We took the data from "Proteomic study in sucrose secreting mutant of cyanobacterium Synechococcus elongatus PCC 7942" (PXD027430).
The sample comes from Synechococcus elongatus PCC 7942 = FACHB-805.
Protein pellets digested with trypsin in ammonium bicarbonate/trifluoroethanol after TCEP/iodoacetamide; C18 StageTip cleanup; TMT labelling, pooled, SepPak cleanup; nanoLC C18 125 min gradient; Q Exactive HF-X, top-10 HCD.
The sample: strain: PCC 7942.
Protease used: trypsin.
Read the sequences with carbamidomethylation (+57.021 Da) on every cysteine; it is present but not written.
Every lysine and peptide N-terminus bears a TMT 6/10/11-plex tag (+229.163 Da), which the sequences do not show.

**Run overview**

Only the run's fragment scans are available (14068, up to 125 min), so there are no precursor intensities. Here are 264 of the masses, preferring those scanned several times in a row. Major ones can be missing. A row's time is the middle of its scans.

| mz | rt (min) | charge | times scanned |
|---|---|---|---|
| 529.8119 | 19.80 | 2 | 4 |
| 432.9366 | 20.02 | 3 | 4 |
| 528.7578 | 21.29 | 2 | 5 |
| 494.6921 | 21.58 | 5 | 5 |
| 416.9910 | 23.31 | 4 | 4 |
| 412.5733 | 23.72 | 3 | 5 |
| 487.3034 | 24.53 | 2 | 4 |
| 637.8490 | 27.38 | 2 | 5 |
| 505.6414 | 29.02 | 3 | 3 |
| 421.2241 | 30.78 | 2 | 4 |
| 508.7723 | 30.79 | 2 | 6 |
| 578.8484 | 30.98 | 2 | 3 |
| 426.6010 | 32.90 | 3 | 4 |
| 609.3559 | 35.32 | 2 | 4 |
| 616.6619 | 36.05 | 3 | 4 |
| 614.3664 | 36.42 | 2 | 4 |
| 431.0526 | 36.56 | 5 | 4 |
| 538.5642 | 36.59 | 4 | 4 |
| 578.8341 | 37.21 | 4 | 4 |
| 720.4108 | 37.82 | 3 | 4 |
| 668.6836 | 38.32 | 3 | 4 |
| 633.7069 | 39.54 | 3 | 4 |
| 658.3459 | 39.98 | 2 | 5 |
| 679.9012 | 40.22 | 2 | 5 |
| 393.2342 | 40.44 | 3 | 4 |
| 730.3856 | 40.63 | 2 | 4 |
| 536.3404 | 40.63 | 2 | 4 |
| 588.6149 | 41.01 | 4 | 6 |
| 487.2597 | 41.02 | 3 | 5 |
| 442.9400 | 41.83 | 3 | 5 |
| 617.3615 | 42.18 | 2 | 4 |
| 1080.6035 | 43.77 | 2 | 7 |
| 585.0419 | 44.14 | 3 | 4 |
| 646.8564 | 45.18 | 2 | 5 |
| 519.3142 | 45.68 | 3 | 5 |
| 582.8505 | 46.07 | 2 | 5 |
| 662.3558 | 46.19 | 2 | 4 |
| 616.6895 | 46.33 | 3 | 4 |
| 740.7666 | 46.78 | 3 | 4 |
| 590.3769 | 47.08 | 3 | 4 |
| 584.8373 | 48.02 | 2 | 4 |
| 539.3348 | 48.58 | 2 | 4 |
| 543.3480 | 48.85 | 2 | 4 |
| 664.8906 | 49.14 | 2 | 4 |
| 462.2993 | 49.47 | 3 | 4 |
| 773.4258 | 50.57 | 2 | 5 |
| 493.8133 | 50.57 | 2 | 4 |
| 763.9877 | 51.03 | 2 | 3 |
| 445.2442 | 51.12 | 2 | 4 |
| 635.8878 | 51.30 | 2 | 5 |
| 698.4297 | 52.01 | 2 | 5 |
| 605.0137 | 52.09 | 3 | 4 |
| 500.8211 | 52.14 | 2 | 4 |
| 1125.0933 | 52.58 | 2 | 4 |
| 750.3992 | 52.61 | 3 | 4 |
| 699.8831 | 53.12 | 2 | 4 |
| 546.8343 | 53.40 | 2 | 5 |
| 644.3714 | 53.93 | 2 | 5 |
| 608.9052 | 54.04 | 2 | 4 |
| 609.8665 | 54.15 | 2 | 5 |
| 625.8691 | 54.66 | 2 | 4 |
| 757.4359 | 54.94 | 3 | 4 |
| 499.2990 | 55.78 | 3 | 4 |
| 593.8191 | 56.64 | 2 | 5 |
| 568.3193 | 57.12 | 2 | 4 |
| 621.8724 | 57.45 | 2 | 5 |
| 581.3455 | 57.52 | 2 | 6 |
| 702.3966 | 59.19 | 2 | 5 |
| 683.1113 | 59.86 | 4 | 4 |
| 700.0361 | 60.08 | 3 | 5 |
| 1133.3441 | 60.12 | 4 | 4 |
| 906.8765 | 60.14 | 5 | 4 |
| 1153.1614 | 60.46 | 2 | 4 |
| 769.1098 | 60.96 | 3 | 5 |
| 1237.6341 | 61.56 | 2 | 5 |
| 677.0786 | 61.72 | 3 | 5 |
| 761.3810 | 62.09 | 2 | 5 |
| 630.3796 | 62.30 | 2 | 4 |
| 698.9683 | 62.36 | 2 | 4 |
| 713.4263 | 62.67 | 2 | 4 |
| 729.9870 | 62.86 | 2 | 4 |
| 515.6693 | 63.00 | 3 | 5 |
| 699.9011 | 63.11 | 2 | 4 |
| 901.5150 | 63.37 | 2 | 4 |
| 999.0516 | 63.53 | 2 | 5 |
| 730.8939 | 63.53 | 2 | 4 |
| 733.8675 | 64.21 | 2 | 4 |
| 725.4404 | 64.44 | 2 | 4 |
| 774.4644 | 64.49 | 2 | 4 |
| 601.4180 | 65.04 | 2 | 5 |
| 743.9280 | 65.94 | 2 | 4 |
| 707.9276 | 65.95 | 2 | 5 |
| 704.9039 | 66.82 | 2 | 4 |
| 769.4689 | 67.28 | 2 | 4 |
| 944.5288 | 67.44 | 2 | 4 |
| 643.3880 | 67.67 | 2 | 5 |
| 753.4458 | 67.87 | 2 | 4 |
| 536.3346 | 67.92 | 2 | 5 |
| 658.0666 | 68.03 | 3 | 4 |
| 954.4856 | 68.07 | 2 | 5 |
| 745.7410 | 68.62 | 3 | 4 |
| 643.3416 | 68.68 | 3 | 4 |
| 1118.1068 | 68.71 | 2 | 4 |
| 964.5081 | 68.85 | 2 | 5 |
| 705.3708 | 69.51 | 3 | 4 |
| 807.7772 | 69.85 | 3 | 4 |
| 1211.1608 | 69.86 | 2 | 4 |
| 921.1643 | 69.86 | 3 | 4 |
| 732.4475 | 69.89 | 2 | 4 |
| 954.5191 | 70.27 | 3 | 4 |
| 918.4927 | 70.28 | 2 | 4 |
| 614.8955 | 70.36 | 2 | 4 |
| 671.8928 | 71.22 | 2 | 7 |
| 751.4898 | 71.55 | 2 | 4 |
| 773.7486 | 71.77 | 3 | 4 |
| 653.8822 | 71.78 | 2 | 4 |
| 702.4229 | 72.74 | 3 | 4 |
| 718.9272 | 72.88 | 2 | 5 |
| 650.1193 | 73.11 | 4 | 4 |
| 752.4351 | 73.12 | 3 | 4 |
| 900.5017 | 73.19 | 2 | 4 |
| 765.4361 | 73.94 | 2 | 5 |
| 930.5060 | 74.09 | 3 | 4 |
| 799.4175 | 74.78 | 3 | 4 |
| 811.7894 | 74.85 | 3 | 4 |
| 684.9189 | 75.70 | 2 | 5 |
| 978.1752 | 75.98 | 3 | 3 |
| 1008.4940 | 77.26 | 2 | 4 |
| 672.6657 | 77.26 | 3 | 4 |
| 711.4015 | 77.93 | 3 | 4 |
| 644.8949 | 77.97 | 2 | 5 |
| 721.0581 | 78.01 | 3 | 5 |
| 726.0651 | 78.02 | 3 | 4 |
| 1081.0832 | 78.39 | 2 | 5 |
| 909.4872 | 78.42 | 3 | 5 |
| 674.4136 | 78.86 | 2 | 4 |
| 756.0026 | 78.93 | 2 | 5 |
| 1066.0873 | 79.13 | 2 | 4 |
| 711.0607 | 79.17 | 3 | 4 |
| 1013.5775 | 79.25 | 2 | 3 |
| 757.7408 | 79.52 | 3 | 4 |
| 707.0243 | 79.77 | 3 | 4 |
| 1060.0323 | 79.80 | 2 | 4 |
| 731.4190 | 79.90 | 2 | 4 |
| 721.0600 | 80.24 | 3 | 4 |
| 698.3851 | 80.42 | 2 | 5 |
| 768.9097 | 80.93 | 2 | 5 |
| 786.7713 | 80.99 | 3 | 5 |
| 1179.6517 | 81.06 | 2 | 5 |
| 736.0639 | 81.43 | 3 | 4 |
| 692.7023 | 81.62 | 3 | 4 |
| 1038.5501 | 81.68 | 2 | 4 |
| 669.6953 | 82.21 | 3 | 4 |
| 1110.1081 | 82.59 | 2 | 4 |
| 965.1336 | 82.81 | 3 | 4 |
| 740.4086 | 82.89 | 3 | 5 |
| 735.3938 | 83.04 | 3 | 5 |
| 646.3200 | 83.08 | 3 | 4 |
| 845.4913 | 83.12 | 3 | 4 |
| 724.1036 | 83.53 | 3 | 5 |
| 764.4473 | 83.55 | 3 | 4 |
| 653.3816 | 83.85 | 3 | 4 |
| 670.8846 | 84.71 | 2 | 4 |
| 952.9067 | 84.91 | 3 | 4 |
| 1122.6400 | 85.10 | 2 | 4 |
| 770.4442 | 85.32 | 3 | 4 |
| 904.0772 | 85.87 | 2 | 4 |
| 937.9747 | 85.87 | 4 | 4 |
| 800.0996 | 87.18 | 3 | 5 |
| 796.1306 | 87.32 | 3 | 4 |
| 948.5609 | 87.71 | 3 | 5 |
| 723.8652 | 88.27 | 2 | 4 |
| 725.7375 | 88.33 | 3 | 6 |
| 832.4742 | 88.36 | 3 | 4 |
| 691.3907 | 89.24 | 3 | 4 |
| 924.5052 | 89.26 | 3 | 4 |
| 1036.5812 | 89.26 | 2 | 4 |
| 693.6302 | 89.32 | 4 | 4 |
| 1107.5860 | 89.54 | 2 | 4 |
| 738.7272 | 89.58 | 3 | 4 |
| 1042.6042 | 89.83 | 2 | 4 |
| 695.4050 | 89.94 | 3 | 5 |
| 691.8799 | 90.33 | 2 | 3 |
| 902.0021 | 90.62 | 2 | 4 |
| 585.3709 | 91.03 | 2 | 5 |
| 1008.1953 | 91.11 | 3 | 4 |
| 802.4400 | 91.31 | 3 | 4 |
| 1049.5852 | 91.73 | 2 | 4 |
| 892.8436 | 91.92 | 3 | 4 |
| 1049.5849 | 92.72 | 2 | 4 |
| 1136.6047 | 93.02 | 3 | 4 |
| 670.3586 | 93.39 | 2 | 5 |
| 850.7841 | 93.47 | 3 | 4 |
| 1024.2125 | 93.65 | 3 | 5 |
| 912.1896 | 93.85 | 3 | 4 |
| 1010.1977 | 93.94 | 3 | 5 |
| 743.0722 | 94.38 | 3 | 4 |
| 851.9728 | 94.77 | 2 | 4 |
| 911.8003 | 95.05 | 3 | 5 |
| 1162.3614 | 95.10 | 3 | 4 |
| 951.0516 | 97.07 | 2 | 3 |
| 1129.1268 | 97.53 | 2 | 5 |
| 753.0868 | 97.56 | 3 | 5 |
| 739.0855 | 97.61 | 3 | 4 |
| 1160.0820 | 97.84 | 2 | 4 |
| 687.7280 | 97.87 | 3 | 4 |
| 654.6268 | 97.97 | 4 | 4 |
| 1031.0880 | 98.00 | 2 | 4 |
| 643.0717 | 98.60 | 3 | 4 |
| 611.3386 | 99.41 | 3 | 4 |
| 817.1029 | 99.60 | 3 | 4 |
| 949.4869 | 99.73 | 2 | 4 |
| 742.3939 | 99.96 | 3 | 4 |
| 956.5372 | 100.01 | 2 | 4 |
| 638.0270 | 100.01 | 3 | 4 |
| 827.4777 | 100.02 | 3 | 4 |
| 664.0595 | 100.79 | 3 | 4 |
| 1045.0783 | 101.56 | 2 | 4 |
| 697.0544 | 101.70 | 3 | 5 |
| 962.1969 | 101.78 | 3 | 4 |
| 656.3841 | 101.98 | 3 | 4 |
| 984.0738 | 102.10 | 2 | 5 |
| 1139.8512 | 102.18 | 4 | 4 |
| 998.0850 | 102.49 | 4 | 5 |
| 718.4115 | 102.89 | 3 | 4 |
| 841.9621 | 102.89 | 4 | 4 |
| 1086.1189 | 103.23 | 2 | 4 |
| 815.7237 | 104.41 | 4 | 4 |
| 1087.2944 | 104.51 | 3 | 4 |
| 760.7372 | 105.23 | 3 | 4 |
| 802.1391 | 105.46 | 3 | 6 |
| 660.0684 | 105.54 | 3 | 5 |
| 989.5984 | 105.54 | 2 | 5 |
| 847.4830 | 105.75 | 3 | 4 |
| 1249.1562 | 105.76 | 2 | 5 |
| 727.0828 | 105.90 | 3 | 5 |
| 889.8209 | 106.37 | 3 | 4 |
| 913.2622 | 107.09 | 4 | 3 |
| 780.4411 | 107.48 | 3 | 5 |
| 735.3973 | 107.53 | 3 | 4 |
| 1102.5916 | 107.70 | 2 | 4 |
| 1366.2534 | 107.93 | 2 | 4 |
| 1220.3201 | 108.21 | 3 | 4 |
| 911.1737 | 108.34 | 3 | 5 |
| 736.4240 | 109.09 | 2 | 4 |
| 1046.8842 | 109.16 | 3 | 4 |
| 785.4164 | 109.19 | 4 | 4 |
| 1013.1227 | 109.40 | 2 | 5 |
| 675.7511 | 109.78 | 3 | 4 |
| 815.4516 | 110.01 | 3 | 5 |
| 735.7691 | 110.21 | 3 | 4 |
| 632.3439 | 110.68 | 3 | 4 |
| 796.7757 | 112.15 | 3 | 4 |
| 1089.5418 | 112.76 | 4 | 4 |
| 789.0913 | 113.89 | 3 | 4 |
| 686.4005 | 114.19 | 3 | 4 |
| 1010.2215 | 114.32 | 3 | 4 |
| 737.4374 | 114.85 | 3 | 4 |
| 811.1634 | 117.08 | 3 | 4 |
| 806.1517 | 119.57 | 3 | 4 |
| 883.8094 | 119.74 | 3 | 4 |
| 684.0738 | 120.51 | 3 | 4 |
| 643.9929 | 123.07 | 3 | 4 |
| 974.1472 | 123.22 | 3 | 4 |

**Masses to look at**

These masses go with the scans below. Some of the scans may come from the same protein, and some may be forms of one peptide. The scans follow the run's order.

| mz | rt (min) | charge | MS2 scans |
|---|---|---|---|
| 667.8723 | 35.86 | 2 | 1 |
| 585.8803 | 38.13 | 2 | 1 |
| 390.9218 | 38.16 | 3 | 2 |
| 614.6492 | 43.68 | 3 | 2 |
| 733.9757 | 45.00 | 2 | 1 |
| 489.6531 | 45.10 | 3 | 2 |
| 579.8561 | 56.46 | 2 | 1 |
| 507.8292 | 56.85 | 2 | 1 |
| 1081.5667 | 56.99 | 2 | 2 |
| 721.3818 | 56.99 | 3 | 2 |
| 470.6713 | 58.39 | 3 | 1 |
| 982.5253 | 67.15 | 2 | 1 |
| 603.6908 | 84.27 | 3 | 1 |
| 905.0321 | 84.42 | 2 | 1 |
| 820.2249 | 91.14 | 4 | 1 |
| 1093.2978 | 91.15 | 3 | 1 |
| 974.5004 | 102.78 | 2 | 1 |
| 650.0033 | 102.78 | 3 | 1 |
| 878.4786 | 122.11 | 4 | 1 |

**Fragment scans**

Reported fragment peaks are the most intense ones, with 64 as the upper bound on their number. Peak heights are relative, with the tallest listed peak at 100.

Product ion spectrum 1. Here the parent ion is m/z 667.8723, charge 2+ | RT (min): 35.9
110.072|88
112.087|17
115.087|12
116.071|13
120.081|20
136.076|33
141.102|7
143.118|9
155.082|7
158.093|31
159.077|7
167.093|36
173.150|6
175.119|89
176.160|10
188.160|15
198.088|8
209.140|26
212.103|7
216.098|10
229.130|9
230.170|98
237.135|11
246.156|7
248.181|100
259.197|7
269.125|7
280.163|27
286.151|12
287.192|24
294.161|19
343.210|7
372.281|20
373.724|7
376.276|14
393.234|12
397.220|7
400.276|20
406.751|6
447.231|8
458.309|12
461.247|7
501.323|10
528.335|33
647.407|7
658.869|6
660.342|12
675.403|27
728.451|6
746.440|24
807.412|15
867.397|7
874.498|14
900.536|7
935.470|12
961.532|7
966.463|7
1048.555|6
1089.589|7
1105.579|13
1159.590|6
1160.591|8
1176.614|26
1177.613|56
Sequences that fit: {"GLQFAQSAGAR": "99%"}
Protein: RuBisCO accumulation factor 1 (raf1, Q31Q05)
Marked peaks: y1 at 175.119 | y2 at 246.156 | y5 at 461.247 | y7 at 660.342 | y8 at 807.412 | y9 at 935.470 | y10 at 1048.555 | b1 at 287.192 | b2 at 400.276 | b3 at 528.335 | b4 at 675.403 | b5 at 746.440 | b6 at 874.498 | b7 at 961.532 | b9 at 1089.589 | y1-17 at 158.093 | y2-17 at 229.130 | y3-17 at 286.151 | a1 at 259.197 | a2 at 372.281 | a4 at 647.407 | precursor-18(2+) at 658.869 | internal SAG-18 at 198.088 | internal SAG at 216.098 | immonium R-17 at 112.087 | immonium F at 120.081 | intact tag at 230.170

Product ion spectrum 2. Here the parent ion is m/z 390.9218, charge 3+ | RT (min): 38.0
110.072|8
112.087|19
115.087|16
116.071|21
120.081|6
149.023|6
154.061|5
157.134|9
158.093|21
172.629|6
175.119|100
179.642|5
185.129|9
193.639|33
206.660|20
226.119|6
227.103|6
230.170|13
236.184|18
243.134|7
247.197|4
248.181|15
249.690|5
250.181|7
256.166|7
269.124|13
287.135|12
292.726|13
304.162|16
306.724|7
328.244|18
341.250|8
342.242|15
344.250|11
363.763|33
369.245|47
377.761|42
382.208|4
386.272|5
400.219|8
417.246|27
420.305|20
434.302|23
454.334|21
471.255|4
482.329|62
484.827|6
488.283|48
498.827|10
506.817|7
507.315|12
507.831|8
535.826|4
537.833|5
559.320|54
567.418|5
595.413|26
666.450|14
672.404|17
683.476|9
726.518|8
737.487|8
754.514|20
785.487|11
Sequences that fit: {"RLLAALER": "99%"}
Protein: Beta sliding clamp (dnaN, P52023)
Marked peaks: y1 at 175.119 | y2 at 304.162 | y3 at 417.246 | y4 at 488.283 | y5 at 559.320 | y6 at 672.404 | y7 at 785.487 | b1 at 386.272 | b1(2+) at 193.639 | b2(2+) at 250.181 | b3(2+) at 306.724 | b4 at 683.476 | b4(2+) at 342.242 | b5 at 754.514 | b5(2+) at 377.761 | b6(2+) at 434.302 | b7(2+) at 498.827 | y1-17 at 158.093 | y2-17 at 287.135 | y3-17 at 400.219 | y4-17 at 471.255 | b2-17 at 482.329 | b3-17 at 595.413 | b4-17 at 666.450 | b5-17 at 737.487 | b5-17(2+) at 369.245 | a5 at 726.518 | internal LA-28 at 157.134 | internal LA at 185.129 | internal LE at 243.134 | internal LAA at 256.166 | immonium R-17 at 112.087 | intact tag at 230.170

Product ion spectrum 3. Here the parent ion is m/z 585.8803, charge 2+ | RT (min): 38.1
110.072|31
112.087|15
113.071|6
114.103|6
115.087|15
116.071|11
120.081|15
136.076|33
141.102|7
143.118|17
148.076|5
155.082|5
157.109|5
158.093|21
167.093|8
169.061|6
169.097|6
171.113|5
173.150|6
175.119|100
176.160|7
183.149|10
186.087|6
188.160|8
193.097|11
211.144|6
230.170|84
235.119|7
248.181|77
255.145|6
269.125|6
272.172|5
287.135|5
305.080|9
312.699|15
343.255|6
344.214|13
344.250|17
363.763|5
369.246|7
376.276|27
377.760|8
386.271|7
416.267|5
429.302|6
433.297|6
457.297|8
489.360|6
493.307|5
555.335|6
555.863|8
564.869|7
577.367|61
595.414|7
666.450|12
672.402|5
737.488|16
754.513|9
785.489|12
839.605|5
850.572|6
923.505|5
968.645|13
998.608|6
Same neutral mass as scan 2, at another charge and at about the same time. The peaks in common include scan 2's b1, b5, b5(2+), y1, y6 and y7.
Sequences that fit: {"RLLAALER": "98%"}
Protein: Beta sliding clamp (dnaN, P52023)
Marked peaks: y1 at 175.119 | y6 at 672.402 | y7 at 785.489 | b1 at 386.271 | b5 at 754.513 | b5(2+) at 377.760 | y1-18 at 157.109 | y1-17 at 158.093 | y2-17 at 287.135 | b3-17 at 595.414 | b4-17 at 666.450 | b5-17 at 737.488 | b5-17(2+) at 369.246 | b6-17 at 850.572 | precursor-17(2+) at 577.367 | immonium R-17 at 112.087 | intact tag at 230.170

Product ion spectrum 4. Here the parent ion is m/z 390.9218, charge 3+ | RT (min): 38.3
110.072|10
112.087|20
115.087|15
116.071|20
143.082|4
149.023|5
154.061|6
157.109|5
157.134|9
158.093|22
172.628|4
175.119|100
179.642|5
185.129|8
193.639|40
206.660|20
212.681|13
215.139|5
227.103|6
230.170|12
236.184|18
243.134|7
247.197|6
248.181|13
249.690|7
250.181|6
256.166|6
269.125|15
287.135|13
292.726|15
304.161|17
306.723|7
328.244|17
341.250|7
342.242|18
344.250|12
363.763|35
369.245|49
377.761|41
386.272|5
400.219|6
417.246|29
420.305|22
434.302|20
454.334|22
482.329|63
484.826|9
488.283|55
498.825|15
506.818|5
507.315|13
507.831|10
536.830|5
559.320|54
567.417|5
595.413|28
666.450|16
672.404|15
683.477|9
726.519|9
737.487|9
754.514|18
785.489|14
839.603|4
Same precursor as scan 2 and at about the same time. Shared peaks include that scan's b7(2+), y1, y2, y3, y4, y5, y6 and y7.
Sequences that fit: {"RLLAALER": "99%"}
Protein: Beta sliding clamp (dnaN, P52023)
Marked peaks: y1 at 175.119 | y2 at 304.161 | y3 at 417.246 | y4 at 488.283 | y5 at 559.320 | y6 at 672.404 | y7 at 785.489 | b1 at 386.272 | b1(2+) at 193.639 | b2(2+) at 250.181 | b3(2+) at 306.723 | b4 at 683.477 | b4(2+) at 342.242 | b5 at 754.514 | b5(2+) at 377.761 | b6(2+) at 434.302 | b7(2+) at 498.825 | y1-18 at 157.109 | y1-17 at 158.093 | y2-17 at 287.135 | y3-17 at 400.219 | b2-17 at 482.329 | b3-17 at 595.413 | b4-17 at 666.450 | b5-17 at 737.487 | b5-17(2+) at 369.245 | a5 at 726.519 | internal AA-28 at 115.087 | internal AA at 143.082 | internal LA-28 at 157.134 | internal LA at 185.129 | internal LE-28 at 215.139 | internal LE at 243.134 | internal LAA at 256.166 | immonium R-17 at 112.087 | intact tag at 230.170

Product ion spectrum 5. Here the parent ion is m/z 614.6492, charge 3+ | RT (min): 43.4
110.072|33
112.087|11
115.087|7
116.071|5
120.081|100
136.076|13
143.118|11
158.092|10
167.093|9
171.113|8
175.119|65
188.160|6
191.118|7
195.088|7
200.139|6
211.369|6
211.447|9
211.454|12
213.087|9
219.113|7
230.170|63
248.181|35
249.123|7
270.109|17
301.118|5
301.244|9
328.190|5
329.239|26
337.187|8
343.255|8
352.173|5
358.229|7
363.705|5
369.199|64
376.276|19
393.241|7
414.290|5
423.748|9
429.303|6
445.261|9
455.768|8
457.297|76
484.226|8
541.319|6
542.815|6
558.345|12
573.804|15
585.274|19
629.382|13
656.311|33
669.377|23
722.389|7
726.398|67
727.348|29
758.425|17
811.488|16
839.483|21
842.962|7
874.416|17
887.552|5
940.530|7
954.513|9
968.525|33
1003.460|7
Sequences that fit: {"VQPDGLEFAATDGHR": "99%"}
Protein: Beta sliding clamp (dnaN, P52023)
Marked peaks: y1 at 175.119 | y3 at 369.199 | y4 at 484.226 | y5 at 585.274 | y6 at 656.311 | y7 at 727.348 | y8 at 874.416 | y9 at 1003.460 | b1 at 329.239 | b2 at 457.297 | b4 at 669.377 | b5 at 726.398 | b6 at 839.483 | b7 at 968.525 | y1-17 at 158.092 | y3-17 at 352.173 | a1 at 301.244 | a2 at 429.303 | a6 at 811.488 | a7 at 940.530 | internal GL-28 at 143.118 | internal GH-28 at 167.093 | internal GL at 171.113 | internal FA-28 at 191.118 | internal GH at 195.088 | internal PD at 213.087 | internal FA at 219.113 | internal PDG at 270.109 | immonium H at 110.072 | immonium R-17 at 112.087 | immonium F at 120.081 | intact tag at 230.170

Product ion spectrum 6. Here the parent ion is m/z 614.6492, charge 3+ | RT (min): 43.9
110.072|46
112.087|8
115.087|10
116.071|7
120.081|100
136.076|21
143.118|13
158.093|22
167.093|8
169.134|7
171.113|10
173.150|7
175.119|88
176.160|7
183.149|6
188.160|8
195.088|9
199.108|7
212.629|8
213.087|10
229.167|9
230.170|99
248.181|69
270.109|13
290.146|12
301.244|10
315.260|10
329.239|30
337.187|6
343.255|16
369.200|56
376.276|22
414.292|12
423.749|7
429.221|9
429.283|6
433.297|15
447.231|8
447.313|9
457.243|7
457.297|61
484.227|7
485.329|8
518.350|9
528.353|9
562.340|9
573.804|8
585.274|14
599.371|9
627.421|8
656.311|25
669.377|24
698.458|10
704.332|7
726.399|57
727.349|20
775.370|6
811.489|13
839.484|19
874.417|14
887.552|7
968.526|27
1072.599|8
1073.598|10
Same precursor as scan 5 and at about the same time. The peaks in common include that scan's b7, y1, y3, y4, y5, y6, y7 and y8.
Sequences that fit: {"VQPDGLEFAATDGHR": "99%"}
Protein: Beta sliding clamp (dnaN, P52023)
Marked peaks: y1 at 175.119 | y3 at 369.200 | y4 at 484.227 | y5 at 585.274 | y6 at 656.311 | y7 at 727.349 | y8 at 874.417 | b1 at 329.239 | b2 at 457.297 | b4 at 669.377 | b5 at 726.399 | b6 at 839.484 | b7 at 968.526 | y1-17 at 158.093 | a1 at 301.244 | a6 at 811.489 | internal GL-28 at 143.118 | internal GH-28 at 167.093 | internal GL at 171.113 | internal GH at 195.088 | internal PD at 213.087 | internal PDG at 270.109 | immonium H at 110.072 | immonium R-17 at 112.087 | immonium F at 120.081 | intact tag at 230.170
Likely interfering peptide: LAANLAAK [z=2] - y1 at 376.276 | b2 at 414.292 | y2 at 447.313 | b3 at 485.329 | y3 at 518.350 | b4 at 599.371 | y7 at 887.552

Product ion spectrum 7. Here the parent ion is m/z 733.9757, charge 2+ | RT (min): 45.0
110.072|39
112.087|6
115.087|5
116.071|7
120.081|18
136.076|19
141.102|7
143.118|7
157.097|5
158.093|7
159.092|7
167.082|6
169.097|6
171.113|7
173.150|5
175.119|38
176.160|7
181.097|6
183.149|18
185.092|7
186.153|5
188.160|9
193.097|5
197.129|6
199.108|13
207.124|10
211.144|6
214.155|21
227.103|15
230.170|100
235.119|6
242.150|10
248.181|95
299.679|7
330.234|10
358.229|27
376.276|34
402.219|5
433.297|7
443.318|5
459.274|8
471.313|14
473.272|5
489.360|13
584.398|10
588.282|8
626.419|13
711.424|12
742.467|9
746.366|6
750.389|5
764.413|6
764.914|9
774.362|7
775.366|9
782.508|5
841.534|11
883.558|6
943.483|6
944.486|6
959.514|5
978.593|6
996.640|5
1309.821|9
Sequences that fit: {"QILTGVHLK": "99%"}
Protein: Beta sliding clamp (dnaN, P52023)
Marked peaks: y1 at 376.276 | y2 at 489.360 | y3 at 626.419 | y5 at 782.508 | y6 at 883.558 | y7 at 996.640 | b1 at 358.229 | b2 at 471.313 | b3 at 584.398 | b5 at 742.467 | b6 at 841.534 | b7 at 978.593 | a1 at 330.234 | a2 at 443.318 | immonium H at 110.072 | intact tag at 230.170

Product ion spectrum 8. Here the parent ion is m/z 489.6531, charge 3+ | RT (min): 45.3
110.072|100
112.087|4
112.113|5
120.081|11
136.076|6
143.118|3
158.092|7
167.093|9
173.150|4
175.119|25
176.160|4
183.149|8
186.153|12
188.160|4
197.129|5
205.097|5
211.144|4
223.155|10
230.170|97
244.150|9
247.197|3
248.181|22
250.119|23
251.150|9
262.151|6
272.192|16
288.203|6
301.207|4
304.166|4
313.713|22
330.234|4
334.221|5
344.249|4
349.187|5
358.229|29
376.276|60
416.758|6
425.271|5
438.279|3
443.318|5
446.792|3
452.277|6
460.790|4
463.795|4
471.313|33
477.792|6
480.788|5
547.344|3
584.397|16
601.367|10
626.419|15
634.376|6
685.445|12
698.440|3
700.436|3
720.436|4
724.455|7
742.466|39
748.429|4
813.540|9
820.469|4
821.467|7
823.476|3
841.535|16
The same neutral mass as scan 7, in a different charge state and at about the same time. The peaks in common include that scan's b1, b2, b3, b5, b6, y1 and y3.
Sequences that fit: {"QILTGVHLK": "99%"}
Protein: Beta sliding clamp (dnaN, P52023)
Marked peaks: y1 at 376.276 | y3 at 626.419 | y3(2+) at 313.713 | b1 at 358.229 | b2 at 471.313 | b3 at 584.397 | b4 at 685.445 | b5 at 742.466 | b6 at 841.535 | b5-18 at 724.455 | a1 at 330.234 | a2 at 443.318 | a6 at 813.540 | internal HL-28 at 223.155 | internal HL at 251.150 | immonium H at 110.072 | intact tag at 230.170

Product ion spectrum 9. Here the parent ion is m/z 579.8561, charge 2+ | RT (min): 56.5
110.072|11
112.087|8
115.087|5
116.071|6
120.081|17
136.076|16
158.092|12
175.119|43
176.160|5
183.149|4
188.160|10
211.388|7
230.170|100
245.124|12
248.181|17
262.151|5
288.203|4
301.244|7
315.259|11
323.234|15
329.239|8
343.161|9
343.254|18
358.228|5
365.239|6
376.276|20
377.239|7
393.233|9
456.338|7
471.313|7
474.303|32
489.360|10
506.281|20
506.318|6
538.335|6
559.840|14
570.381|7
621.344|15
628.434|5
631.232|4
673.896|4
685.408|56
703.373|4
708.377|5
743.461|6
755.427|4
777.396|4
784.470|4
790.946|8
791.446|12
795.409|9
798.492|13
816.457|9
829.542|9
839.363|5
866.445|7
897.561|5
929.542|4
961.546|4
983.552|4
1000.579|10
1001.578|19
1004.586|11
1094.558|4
Sequences that fit: {"LLNDIVSR": "99%"}
Protein: Beta sliding clamp (dnaN, P52023)
Marked peaks: y1 at 175.119 | y2 at 262.151 | y4 at 474.303 | y6 at 703.373 | y7 at 816.457 | b1 at 343.254 | b2 at 456.338 | b3 at 570.381 | b4 at 685.408 | b5 at 798.492 | b6 at 897.561 | y1-17 at 158.092 | y2-17 at 245.124 | a1 at 315.259 | internal LND at 343.161 | immonium R-17 at 112.087 | intact tag at 230.170
Likely interfering peptide: YLDSSALDRLK [z=3] - y1 at 376.276 | y2 at 489.360 | b2 at 506.318 | b3 at 621.344 | b4 at 708.377 | b5 at 795.409 | b6 at 866.445 | b8 at 1094.558

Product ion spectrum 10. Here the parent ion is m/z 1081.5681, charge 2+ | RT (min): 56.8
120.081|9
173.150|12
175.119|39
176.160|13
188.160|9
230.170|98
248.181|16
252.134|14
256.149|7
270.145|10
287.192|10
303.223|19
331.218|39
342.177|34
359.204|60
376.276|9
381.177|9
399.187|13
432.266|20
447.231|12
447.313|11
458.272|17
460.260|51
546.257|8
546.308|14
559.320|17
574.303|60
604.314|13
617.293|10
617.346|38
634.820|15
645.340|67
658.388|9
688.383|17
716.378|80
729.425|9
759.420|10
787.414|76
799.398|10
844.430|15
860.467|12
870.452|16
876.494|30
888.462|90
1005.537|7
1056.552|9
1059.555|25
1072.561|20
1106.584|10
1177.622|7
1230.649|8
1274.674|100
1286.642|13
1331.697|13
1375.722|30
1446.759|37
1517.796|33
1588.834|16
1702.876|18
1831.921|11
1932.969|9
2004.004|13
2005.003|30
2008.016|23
Sequences that fit: {"TENAAATPATEFAVTVPSR": "99%"}
Protein: Beta sliding clamp (dnaN, P52023)
Marked peaks: y1 at 175.119 | y3 at 359.204 | y4 at 458.272 | y5 at 559.320 | y6 at 658.388 | y7 at 729.425 | y8 at 876.494 | y9 at 1005.537 | y10 at 1106.584 | y11 at 1177.622 | y12 at 1274.674 | y13 at 1375.722 | y14 at 1446.759 | y15 at 1517.796 | y16 at 1588.834 | y17 at 1702.876 | y18 at 1831.921 | b1 at 331.218 | b2 at 460.260 | b3 at 574.303 | b4 at 645.340 | b5 at 716.378 | b6 at 787.414 | b7 at 888.462 | b9 at 1056.552 | b11 at 1286.642 | y3-17 at 342.177 | b7-18 at 870.452 | a1 at 303.223 | a2 at 432.266 | a3 at 546.308 | a4 at 617.346 | a5 at 688.383 | a6 at 759.420 | a7 at 860.467 | precursor-18(2+) at 1072.561 | internal ATP-18 at 252.134 | internal ATP at 270.145 | internal PATE at 399.187 | internal PATEF at 546.257 | internal PATEFA at 617.293 | immonium F at 120.081 | intact tag at 230.170

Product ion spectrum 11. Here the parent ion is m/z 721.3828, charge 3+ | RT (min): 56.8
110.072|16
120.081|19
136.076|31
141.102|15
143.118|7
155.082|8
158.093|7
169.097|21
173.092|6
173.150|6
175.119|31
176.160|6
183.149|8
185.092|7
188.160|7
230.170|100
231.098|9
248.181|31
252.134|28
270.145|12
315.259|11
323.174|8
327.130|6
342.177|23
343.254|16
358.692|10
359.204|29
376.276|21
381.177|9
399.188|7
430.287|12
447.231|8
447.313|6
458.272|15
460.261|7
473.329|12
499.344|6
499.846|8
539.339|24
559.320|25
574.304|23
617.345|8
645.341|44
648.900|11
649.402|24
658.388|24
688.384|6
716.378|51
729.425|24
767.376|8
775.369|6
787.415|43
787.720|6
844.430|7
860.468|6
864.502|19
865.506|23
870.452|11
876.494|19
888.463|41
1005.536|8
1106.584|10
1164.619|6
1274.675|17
Same neutral mass as scan 10, in a different charge state and at about the same time. Shared peaks include scan 10's y4, y5, y6, y7, y8, y9, y10 and y12.
Sequences that fit: {"TENAAATPATEFAVTVPSR": "99%"}
Protein: Beta sliding clamp (dnaN, P52023)
Marked peaks: y1 at 175.119 | y3 at 359.204 | y4 at 458.272 | y5 at 559.320 | y6 at 658.388 | y7 at 729.425 | y8 at 876.494 | y9 at 1005.536 | y10 at 1106.584 | y12 at 1274.675 | b2 at 460.261 | b3 at 574.304 | b4 at 645.341 | b5 at 716.378 | b6 at 787.415 | b7 at 888.463 | y1-17 at 158.093 | y3-17 at 342.177 | b7-18 at 870.452 | a4 at 617.345 | a5 at 688.384 | a7 at 860.468 | internal PA-28 at 141.102 | internal AT-18 at 155.082 | internal PA at 169.097 | internal AT at 173.092 | internal PS at 185.092 | internal TE at 231.098 | internal ATP-18 at 252.134 | internal ATP at 270.145 | internal PATE at 399.188 | immonium F at 120.081 | intact tag at 230.170

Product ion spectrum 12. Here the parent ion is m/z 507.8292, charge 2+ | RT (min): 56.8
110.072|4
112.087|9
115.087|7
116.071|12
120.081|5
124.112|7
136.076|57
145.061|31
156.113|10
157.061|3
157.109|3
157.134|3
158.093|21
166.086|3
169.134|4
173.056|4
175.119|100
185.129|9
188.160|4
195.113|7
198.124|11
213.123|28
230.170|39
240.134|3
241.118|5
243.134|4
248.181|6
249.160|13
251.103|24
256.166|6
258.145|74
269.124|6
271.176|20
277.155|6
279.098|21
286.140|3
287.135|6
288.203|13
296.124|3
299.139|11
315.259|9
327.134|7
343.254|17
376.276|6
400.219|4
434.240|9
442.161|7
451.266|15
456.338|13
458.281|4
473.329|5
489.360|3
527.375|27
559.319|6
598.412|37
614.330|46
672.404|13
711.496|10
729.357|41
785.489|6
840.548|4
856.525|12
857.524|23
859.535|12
Compared with scan 2, the neutral mass is about 156.10 Da lighter. Shared peaks include that scan's y1, y5 and y6. Shifted by that mass: that scan's b4 to 527.375 (b3 here), b5 to 598.412 (b4 here).
Sequences that fit: {"LLAALER": "99%"}
Protein: Beta sliding clamp (dnaN, P52023)
Marked peaks: y1 at 175.119 | y5 at 559.319 | y6 at 672.404 | b1 at 343.254 | b2 at 456.338 | b3 at 527.375 | b4 at 598.412 | b5 at 711.496 | y1-18 at 157.109 | y1-17 at 158.093 | y2-17 at 287.135 | y3-17 at 400.219 | a1 at 315.259 | internal LAA at 256.166 | immonium R-17 at 112.087 | intact tag at 230.170

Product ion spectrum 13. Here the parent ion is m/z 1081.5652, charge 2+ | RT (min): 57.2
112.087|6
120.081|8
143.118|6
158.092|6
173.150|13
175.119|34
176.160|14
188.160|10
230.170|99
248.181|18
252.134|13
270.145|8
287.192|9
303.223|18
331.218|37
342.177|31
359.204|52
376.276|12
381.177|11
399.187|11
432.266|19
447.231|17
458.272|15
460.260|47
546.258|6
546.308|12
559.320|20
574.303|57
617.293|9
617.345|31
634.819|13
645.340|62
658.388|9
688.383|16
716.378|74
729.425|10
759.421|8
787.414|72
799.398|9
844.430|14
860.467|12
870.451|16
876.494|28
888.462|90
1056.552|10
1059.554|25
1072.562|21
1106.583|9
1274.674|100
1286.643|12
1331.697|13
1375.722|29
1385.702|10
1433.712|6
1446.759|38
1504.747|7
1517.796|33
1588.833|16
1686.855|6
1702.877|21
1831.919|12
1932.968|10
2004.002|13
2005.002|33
The same precursor as scan 10 and at about the same time. Recurring here: that scan's y10, y12, y13, y14, y15, y16, y17 and y18.
Sequences that fit: {"TENAAATPATEFAVTVPSR": "99%"}
Protein: Beta sliding clamp (dnaN, P52023)
Marked peaks: y1 at 175.119 | y3 at 359.204 | y4 at 458.272 | y5 at 559.320 | y6 at 658.388 | y7 at 729.425 | y8 at 876.494 | y10 at 1106.583 | y12 at 1274.674 | y13 at 1375.722 | y14 at 1446.759 | y15 at 1517.796 | y16 at 1588.833 | y17 at 1702.877 | y18 at 1831.919 | b1 at 331.218 | b2 at 460.260 | b3 at 574.303 | b4 at 645.340 | b5 at 716.378 | b6 at 787.414 | b7 at 888.462 | b9 at 1056.552 | b11 at 1286.643 | b12 at 1433.712 | b13 at 1504.747 | y1-17 at 158.092 | y3-17 at 342.177 | b7-18 at 870.451 | b15-18 at 1686.855 | a1 at 303.223 | a2 at 432.266 | a3 at 546.308 | a4 at 617.345 | a5 at 688.383 | a6 at 759.421 | a7 at 860.467 | precursor-18(2+) at 1072.562 | internal ATP-18 at 252.134 | internal ATP at 270.145 | internal PATE at 399.187 | internal PATEF at 546.258 | internal PATEFA at 617.293 | immonium R-17 at 112.087 | immonium F at 120.081 | intact tag at 230.170

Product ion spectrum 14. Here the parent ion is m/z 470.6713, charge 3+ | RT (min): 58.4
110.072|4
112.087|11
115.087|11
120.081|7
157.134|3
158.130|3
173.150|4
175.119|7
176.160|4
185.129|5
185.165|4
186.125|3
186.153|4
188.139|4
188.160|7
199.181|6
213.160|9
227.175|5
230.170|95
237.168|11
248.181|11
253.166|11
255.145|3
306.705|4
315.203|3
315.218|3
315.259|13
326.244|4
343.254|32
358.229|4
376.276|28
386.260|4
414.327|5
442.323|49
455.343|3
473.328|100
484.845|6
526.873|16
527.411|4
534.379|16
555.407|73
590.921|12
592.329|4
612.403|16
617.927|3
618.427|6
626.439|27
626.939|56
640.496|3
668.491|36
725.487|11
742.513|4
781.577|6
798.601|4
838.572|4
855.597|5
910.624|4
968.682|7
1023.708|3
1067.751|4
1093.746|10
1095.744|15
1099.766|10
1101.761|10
Sequences that fit: {"LVLILRPK": "99%"}
Protein: RuBisCO accumulation factor 1 (raf1, Q31Q05)
Marked peaks: y1 at 376.276 | y2 at 473.328 | y2(2+) at 237.168 | y3(2+) at 315.218 | y4 at 742.513 | y5 at 855.597 | y6 at 968.682 | y6(2+) at 484.845 | y7 at 1067.751 | y7(2+) at 534.379 | b1 at 343.254 | b2 at 442.323 | b3 at 555.407 | b4 at 668.491 | b5 at 781.577 | y3-17 at 612.403 | y3-17(2+) at 306.705 | y4-17 at 725.487 | y5-17 at 838.572 | a1 at 315.259 | a2 at 414.327 | a3 at 527.411 | a4 at 640.496 | internal VL-28 at 185.165 | internal LI-28 at 199.181 | internal VL at 213.160 | internal LI at 227.175 | internal VLI at 326.244 | immonium R-17 at 112.087 | intact tag at 230.170

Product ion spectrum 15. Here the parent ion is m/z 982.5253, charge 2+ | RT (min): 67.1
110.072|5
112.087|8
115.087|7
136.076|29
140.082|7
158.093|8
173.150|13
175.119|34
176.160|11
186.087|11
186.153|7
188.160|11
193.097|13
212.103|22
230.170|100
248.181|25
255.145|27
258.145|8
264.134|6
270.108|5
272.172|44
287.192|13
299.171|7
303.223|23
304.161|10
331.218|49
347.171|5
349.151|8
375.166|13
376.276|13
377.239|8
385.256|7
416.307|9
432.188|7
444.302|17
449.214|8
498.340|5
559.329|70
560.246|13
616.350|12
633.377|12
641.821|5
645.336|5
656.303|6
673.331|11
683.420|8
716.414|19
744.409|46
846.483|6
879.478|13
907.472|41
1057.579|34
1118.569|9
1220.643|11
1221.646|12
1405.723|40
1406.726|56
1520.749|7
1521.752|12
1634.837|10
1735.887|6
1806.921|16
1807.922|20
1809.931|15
Sequences that fit: {"TLDGQYPNYGQLIPR": "99%"}
Protein: Beta sliding clamp (dnaN, P52023)
Marked peaks: y1 at 175.119 | y2 at 272.172 | y3 at 385.256 | y4 at 498.340 | y6 at 683.420 | y7 at 846.483 | y9 at 1057.579 | y10 at 1220.643 | y12 at 1405.723 | y13 at 1520.749 | b1 at 331.218 | b2 at 444.302 | b3 at 559.329 | b4 at 616.350 | b5 at 744.409 | b6 at 907.472 | b8 at 1118.569 | y1-17 at 158.093 | y2-17 at 255.145 | a1 at 303.223 | a2 at 416.307 | a5 at 716.414 | a6 at 879.478 | internal GQ at 186.087 | internal PN at 212.103 | internal GQL at 299.171 | internal GQY at 349.151 | internal YPN at 375.166 | internal PNYG at 432.188 | internal PNYGQ at 560.246 | internal PNYGQL at 673.331 | immonium R-17 at 112.087 | immonium Y at 136.076 | intact tag at 230.170 | y10 M+1 at 1221.646 | y12 M+1 at 1406.726 | y13 M+1 at 1521.752

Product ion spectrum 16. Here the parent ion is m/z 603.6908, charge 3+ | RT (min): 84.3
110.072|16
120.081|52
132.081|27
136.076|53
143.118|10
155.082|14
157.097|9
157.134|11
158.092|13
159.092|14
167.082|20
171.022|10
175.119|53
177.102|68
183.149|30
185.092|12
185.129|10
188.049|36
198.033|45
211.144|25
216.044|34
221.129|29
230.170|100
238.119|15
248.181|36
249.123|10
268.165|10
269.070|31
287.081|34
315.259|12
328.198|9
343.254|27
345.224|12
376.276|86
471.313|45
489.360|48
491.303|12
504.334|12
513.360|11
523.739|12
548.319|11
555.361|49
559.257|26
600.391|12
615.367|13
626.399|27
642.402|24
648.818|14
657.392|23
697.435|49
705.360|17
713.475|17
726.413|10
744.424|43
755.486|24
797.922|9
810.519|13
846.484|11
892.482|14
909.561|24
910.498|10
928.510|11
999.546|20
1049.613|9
Sequences that fit: {"IQWSPSAIAAPILGR": "99%"}
Protein: RuBisCO accumulation factor 1 (raf1, Q31Q05)
Marked peaks: y1 at 175.119 | y3 at 345.224 | y5 at 555.361 | y6 at 626.399 | y7 at 697.435 | y8 at 810.519 | b1 at 343.254 | b2 at 471.313 | b3 at 657.392 | b4 at 744.424 | b6 at 928.510 | b7 at 999.546 | y1-17 at 158.092 | y3-17 at 328.198 | b4-18 at 726.413 | b6-18 at 910.498 | a1 at 315.259 | immonium W at 159.092 | intact tag at 230.170

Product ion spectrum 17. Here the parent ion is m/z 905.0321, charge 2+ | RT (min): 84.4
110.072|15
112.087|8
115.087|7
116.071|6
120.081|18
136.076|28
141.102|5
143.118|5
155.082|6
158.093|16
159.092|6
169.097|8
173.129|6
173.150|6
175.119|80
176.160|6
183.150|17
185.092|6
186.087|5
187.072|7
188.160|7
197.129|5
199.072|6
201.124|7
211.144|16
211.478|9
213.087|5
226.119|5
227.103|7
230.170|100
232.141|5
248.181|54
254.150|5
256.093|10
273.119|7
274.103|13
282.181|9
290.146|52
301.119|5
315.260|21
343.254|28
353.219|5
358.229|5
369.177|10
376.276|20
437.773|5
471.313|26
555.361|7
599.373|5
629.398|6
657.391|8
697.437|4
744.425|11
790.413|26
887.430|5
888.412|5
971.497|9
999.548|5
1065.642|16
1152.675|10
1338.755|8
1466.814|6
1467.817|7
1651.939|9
Same neutral mass as scan 16, in a different charge state and at about the same time. Shared peaks include that scan's b1, b2, b3, b4, b7, y1, y5 and y7.
Sequences that fit: {"IQWSPSAIAAPILGR": "99%"}
Protein: RuBisCO accumulation factor 1 (raf1, Q31Q05)
Marked peaks: y1 at 175.119 | y2 at 232.141 | y5 at 555.361 | y7 at 697.437 | y11 at 1065.642 | y12 at 1152.675 | y13 at 1338.755 | y14 at 1466.814 | b1 at 343.254 | b2 at 471.313 | b3 at 657.391 | b4 at 744.425 | b7 at 999.548 | y1-17 at 158.093 | a1 at 315.260 | a3 at 629.398 | internal API at 282.181 | internal IAAP at 353.219 | immonium R-17 at 112.087 | immonium W at 159.092 | intact tag at 230.170 | y14 M+1 at 1467.817

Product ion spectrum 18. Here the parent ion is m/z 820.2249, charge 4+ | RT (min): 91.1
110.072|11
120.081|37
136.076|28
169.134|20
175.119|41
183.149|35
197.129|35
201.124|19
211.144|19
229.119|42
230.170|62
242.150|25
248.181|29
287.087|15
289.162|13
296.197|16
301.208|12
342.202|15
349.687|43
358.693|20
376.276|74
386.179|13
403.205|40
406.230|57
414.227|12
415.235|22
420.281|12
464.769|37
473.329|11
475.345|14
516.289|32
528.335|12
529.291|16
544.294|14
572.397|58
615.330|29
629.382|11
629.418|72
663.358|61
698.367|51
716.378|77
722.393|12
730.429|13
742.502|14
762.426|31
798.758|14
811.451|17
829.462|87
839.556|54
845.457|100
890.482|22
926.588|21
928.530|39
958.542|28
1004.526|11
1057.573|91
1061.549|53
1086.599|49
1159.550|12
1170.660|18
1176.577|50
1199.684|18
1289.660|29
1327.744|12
Sequences that fit: {"ALNTTDIQIQLNSNTSPVVLSPLGPVK": "99%"}
Protein: Beta sliding clamp (dnaN, P52023)
Marked peaks: y1 at 376.276 | y2 at 475.345 | y3 at 572.397 | y4 at 629.418 | y5 at 742.502 | y6 at 839.556 | y6(2+) at 420.281 | y7 at 926.588 | b1 at 301.208 | b3 at 528.335 | b4 at 629.382 | b5 at 730.429 | b6 at 845.457 | b7 at 958.542 | b8 at 1086.599 | b9 at 1199.684 | b10 at 1327.744 | internal PVV at 296.197 | intact tag at 230.170

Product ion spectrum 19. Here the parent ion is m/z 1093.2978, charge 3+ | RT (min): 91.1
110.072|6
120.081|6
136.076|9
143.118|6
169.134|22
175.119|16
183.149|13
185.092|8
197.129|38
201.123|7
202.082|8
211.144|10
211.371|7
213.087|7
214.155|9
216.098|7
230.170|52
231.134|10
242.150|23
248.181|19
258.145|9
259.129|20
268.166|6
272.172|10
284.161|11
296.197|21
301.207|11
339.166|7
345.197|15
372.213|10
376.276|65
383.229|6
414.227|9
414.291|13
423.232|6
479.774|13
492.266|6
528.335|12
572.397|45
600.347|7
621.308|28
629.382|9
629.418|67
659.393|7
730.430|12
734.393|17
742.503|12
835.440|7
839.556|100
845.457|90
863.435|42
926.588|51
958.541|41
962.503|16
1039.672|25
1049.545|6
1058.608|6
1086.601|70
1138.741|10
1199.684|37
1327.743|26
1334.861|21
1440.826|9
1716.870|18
Same neutral mass as scan 18, in a different charge state and at about the same time. Shared peaks include that scan's b9, b10, y1, y3, y4, y5, y6 and y7.
Sequences that fit: {"ALNTTDIQIQLNSNTSPVVLSPLGPVK": "99%"}
Protein: Beta sliding clamp (dnaN, P52023)
Marked peaks: y1 at 376.276 | y3 at 572.397 | y4 at 629.418 | y5 at 742.503 | y6 at 839.556 | y7 at 926.588 | y8 at 1039.672 | y9 at 1138.741 | y11 at 1334.861 | b1 at 301.207 | b2 at 414.291 | b3 at 528.335 | b4 at 629.382 | b5 at 730.430 | b6 at 845.457 | b7 at 958.541 | b8 at 1086.601 | b9 at 1199.684 | b10 at 1327.743 | b11 at 1440.826 | a8 at 1058.608 | internal PV-28 at 169.134 | internal PL-28 at 183.149 | internal SP at 185.092 | internal PV at 197.129 | internal LS at 201.123 | internal NS at 202.082 | internal PL at 211.144 | internal IQ-28 at 214.155 | internal NT at 216.098 | internal IQ at 242.150 | internal PLG at 268.166 | internal SPV at 284.161 | internal PVV at 296.197 | internal SPVV at 383.229 | intact tag at 230.170

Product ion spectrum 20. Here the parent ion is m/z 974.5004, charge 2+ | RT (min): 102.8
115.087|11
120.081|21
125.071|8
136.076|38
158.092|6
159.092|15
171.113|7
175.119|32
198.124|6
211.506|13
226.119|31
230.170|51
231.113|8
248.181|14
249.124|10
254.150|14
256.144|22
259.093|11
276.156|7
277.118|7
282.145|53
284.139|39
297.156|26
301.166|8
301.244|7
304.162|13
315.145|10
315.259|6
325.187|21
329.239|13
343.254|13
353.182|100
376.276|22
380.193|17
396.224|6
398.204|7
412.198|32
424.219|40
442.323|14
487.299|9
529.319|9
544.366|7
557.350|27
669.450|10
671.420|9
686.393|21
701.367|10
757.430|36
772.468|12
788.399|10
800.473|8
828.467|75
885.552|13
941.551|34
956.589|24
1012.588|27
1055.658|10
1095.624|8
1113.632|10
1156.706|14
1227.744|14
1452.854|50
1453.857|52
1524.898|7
Sequences that fit: {"VLDEAAIATPWQFEE": "99%"}
Protein: RuBisCO accumulation factor 1 (raf1, Q31Q05)
Marked peaks: b1 at 329.239 | b2 at 442.323 | b3 at 557.350 | b4 at 686.393 | b5 at 757.430 | b6 at 828.467 | b7 at 941.551 | b8 at 1012.588 | b9 at 1113.632 | y2-18 at 259.093 | b9-18 at 1095.624 | a1 at 301.244 | a6 at 800.473 | internal PWQ at 412.198 | immonium F at 120.081 | immonium W at 159.092 | intact tag at 230.170

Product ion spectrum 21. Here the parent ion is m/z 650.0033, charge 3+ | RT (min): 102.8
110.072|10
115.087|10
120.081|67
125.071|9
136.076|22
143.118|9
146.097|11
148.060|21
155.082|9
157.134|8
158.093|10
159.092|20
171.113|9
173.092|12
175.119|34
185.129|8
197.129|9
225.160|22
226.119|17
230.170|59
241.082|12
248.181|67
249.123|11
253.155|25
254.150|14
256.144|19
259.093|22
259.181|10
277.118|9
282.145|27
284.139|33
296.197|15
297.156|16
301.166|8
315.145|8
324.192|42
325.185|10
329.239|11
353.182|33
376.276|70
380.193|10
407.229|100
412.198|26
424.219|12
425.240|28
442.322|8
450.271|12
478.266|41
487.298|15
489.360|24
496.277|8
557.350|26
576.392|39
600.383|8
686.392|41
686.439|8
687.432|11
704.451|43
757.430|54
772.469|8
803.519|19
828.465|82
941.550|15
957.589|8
Same neutral mass as scan 20, at another charge and at about the same time. The peaks in common include scan 20's b1, b2, b3, b4, b5, b6 and b7.
Sequences that fit: {"VLDEAAIATPWQFEE": "99%"}
Protein: RuBisCO accumulation factor 1 (raf1, Q31Q05)
Marked peaks: y1 at 148.060 | b1 at 329.239 | b2 at 442.322 | b3 at 557.350 | b4 at 686.392 | b5 at 757.430 | b6 at 828.465 | b7 at 941.550 | y2-18 at 259.093 | internal PWQ at 412.198 | immonium F at 120.081 | immonium W at 159.092 | intact tag at 230.170

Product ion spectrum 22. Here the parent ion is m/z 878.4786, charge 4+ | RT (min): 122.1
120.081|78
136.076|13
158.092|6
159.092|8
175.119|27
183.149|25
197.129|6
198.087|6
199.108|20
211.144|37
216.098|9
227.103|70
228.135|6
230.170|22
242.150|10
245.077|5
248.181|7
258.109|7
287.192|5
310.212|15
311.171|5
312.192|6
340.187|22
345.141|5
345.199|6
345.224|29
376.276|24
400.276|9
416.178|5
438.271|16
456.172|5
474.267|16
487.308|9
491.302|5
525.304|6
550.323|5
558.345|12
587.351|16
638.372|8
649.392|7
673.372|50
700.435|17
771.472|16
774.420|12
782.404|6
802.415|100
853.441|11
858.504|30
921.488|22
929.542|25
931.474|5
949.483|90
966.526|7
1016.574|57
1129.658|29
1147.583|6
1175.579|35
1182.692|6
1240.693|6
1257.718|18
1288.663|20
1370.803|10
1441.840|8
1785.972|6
Sequences that fit: {"GISADEFPELPLVQSQEALQLSASALIEGLR": "99%"}
Protein: Beta sliding clamp (dnaN, P52023)
Marked peaks: y1 at 175.119 | y3 at 345.224 | y4 at 474.267 | y5 at 587.351 | y6 at 700.435 | y7 at 771.472 | y8 at 858.504 | y9 at 929.542 | y10 at 1016.574 | y11 at 1129.658 | y12 at 1257.718 | y13 at 1370.803 | y14 at 1441.840 | y17 at 1785.972 | b1 at 287.192 | b2 at 400.276 | b3 at 487.308 | b4 at 558.345 | b5 at 673.372 | b6 at 802.415 | b7 at 949.483 | b9 at 1175.579 | b10 at 1288.663 | y1-17 at 158.092 | y12-17 at 1240.693 | b7-18 at 931.474 | a6 at 774.420 | a7 at 921.488 | a9 at 1147.583 | internal LP-28 at 183.149 | internal QS-18 at 198.087 | internal PE-28 at 199.108 | internal LP at 211.144 | internal QS at 216.098 | internal PE at 227.103 | internal VQ at 228.135 | internal LQ at 242.150 | internal DE at 245.077 | internal QE at 258.109 | internal PLV at 310.212 | internal PEL at 340.187 | internal SQE at 345.141 | internal SQEA at 416.178 | internal PLVQ at 438.271 | internal PLVQS at 525.304 | internal PELPL at 550.323 | internal PELPLV at 649.392 | immonium F at 120.081 | intact tag at 230.170

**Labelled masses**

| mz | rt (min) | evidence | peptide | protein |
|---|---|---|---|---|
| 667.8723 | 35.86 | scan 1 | GLQFAQSAGAR | raf1 |
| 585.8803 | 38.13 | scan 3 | RLLAALER | dnaN |
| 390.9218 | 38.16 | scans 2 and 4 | RLLAALER | dnaN |
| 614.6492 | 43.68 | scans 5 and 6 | VQPDGLEFAATDGHR | dnaN |
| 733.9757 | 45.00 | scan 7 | QILTGVHLK | dnaN |
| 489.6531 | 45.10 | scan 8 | QILTGVHLK | dnaN |
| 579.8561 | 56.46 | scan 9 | LLNDIVSR | dnaN |
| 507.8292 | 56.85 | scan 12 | LLAALER | dnaN |
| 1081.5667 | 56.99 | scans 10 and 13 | TENAAATPATEFAVTVPSR | dnaN |
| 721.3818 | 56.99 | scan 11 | TENAAATPATEFAVTVPSR | dnaN |
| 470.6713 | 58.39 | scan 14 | LVLILRPK | raf1 |
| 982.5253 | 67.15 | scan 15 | TLDGQYPNYGQLIPR | dnaN |
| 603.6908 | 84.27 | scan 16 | IQWSPSAIAAPILGR | raf1 |
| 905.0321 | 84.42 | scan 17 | IQWSPSAIAAPILGR | raf1 |
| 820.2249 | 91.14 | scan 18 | ALNTTDIQIQLNSNTSPVVLSPLGPVK | dnaN |
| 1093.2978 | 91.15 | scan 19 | ALNTTDIQIQLNSNTSPVVLSPLGPVK | dnaN |
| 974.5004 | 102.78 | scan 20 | VLDEAAIATPWQFEE | raf1 |
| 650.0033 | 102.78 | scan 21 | VLDEAAIATPWQFEE | raf1 |
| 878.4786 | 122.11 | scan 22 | GISADEFPELPLVQSQEALQLSASALIEGLR | dnaN |

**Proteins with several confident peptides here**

- Scans 1, 14, 16, 17, 20 and 21: 4 peptides of RuBisCO accumulation factor 1 (raf1, Q31Q05). These scans cover residues 173-183, 318-340 and 342-356 of its 356 residues.
- Scans 2, 3, 4, 5, 6, 7, 8, 9, 10, 11, 12, 13, 15, 18, 19 and 22: 9 peptides of Beta sliding clamp (dnaN, P52023). These scans cover residues 75-82, 111-141, 154-177, 183-201, 241-255, 267-274 and 337-363 of its 375 residues.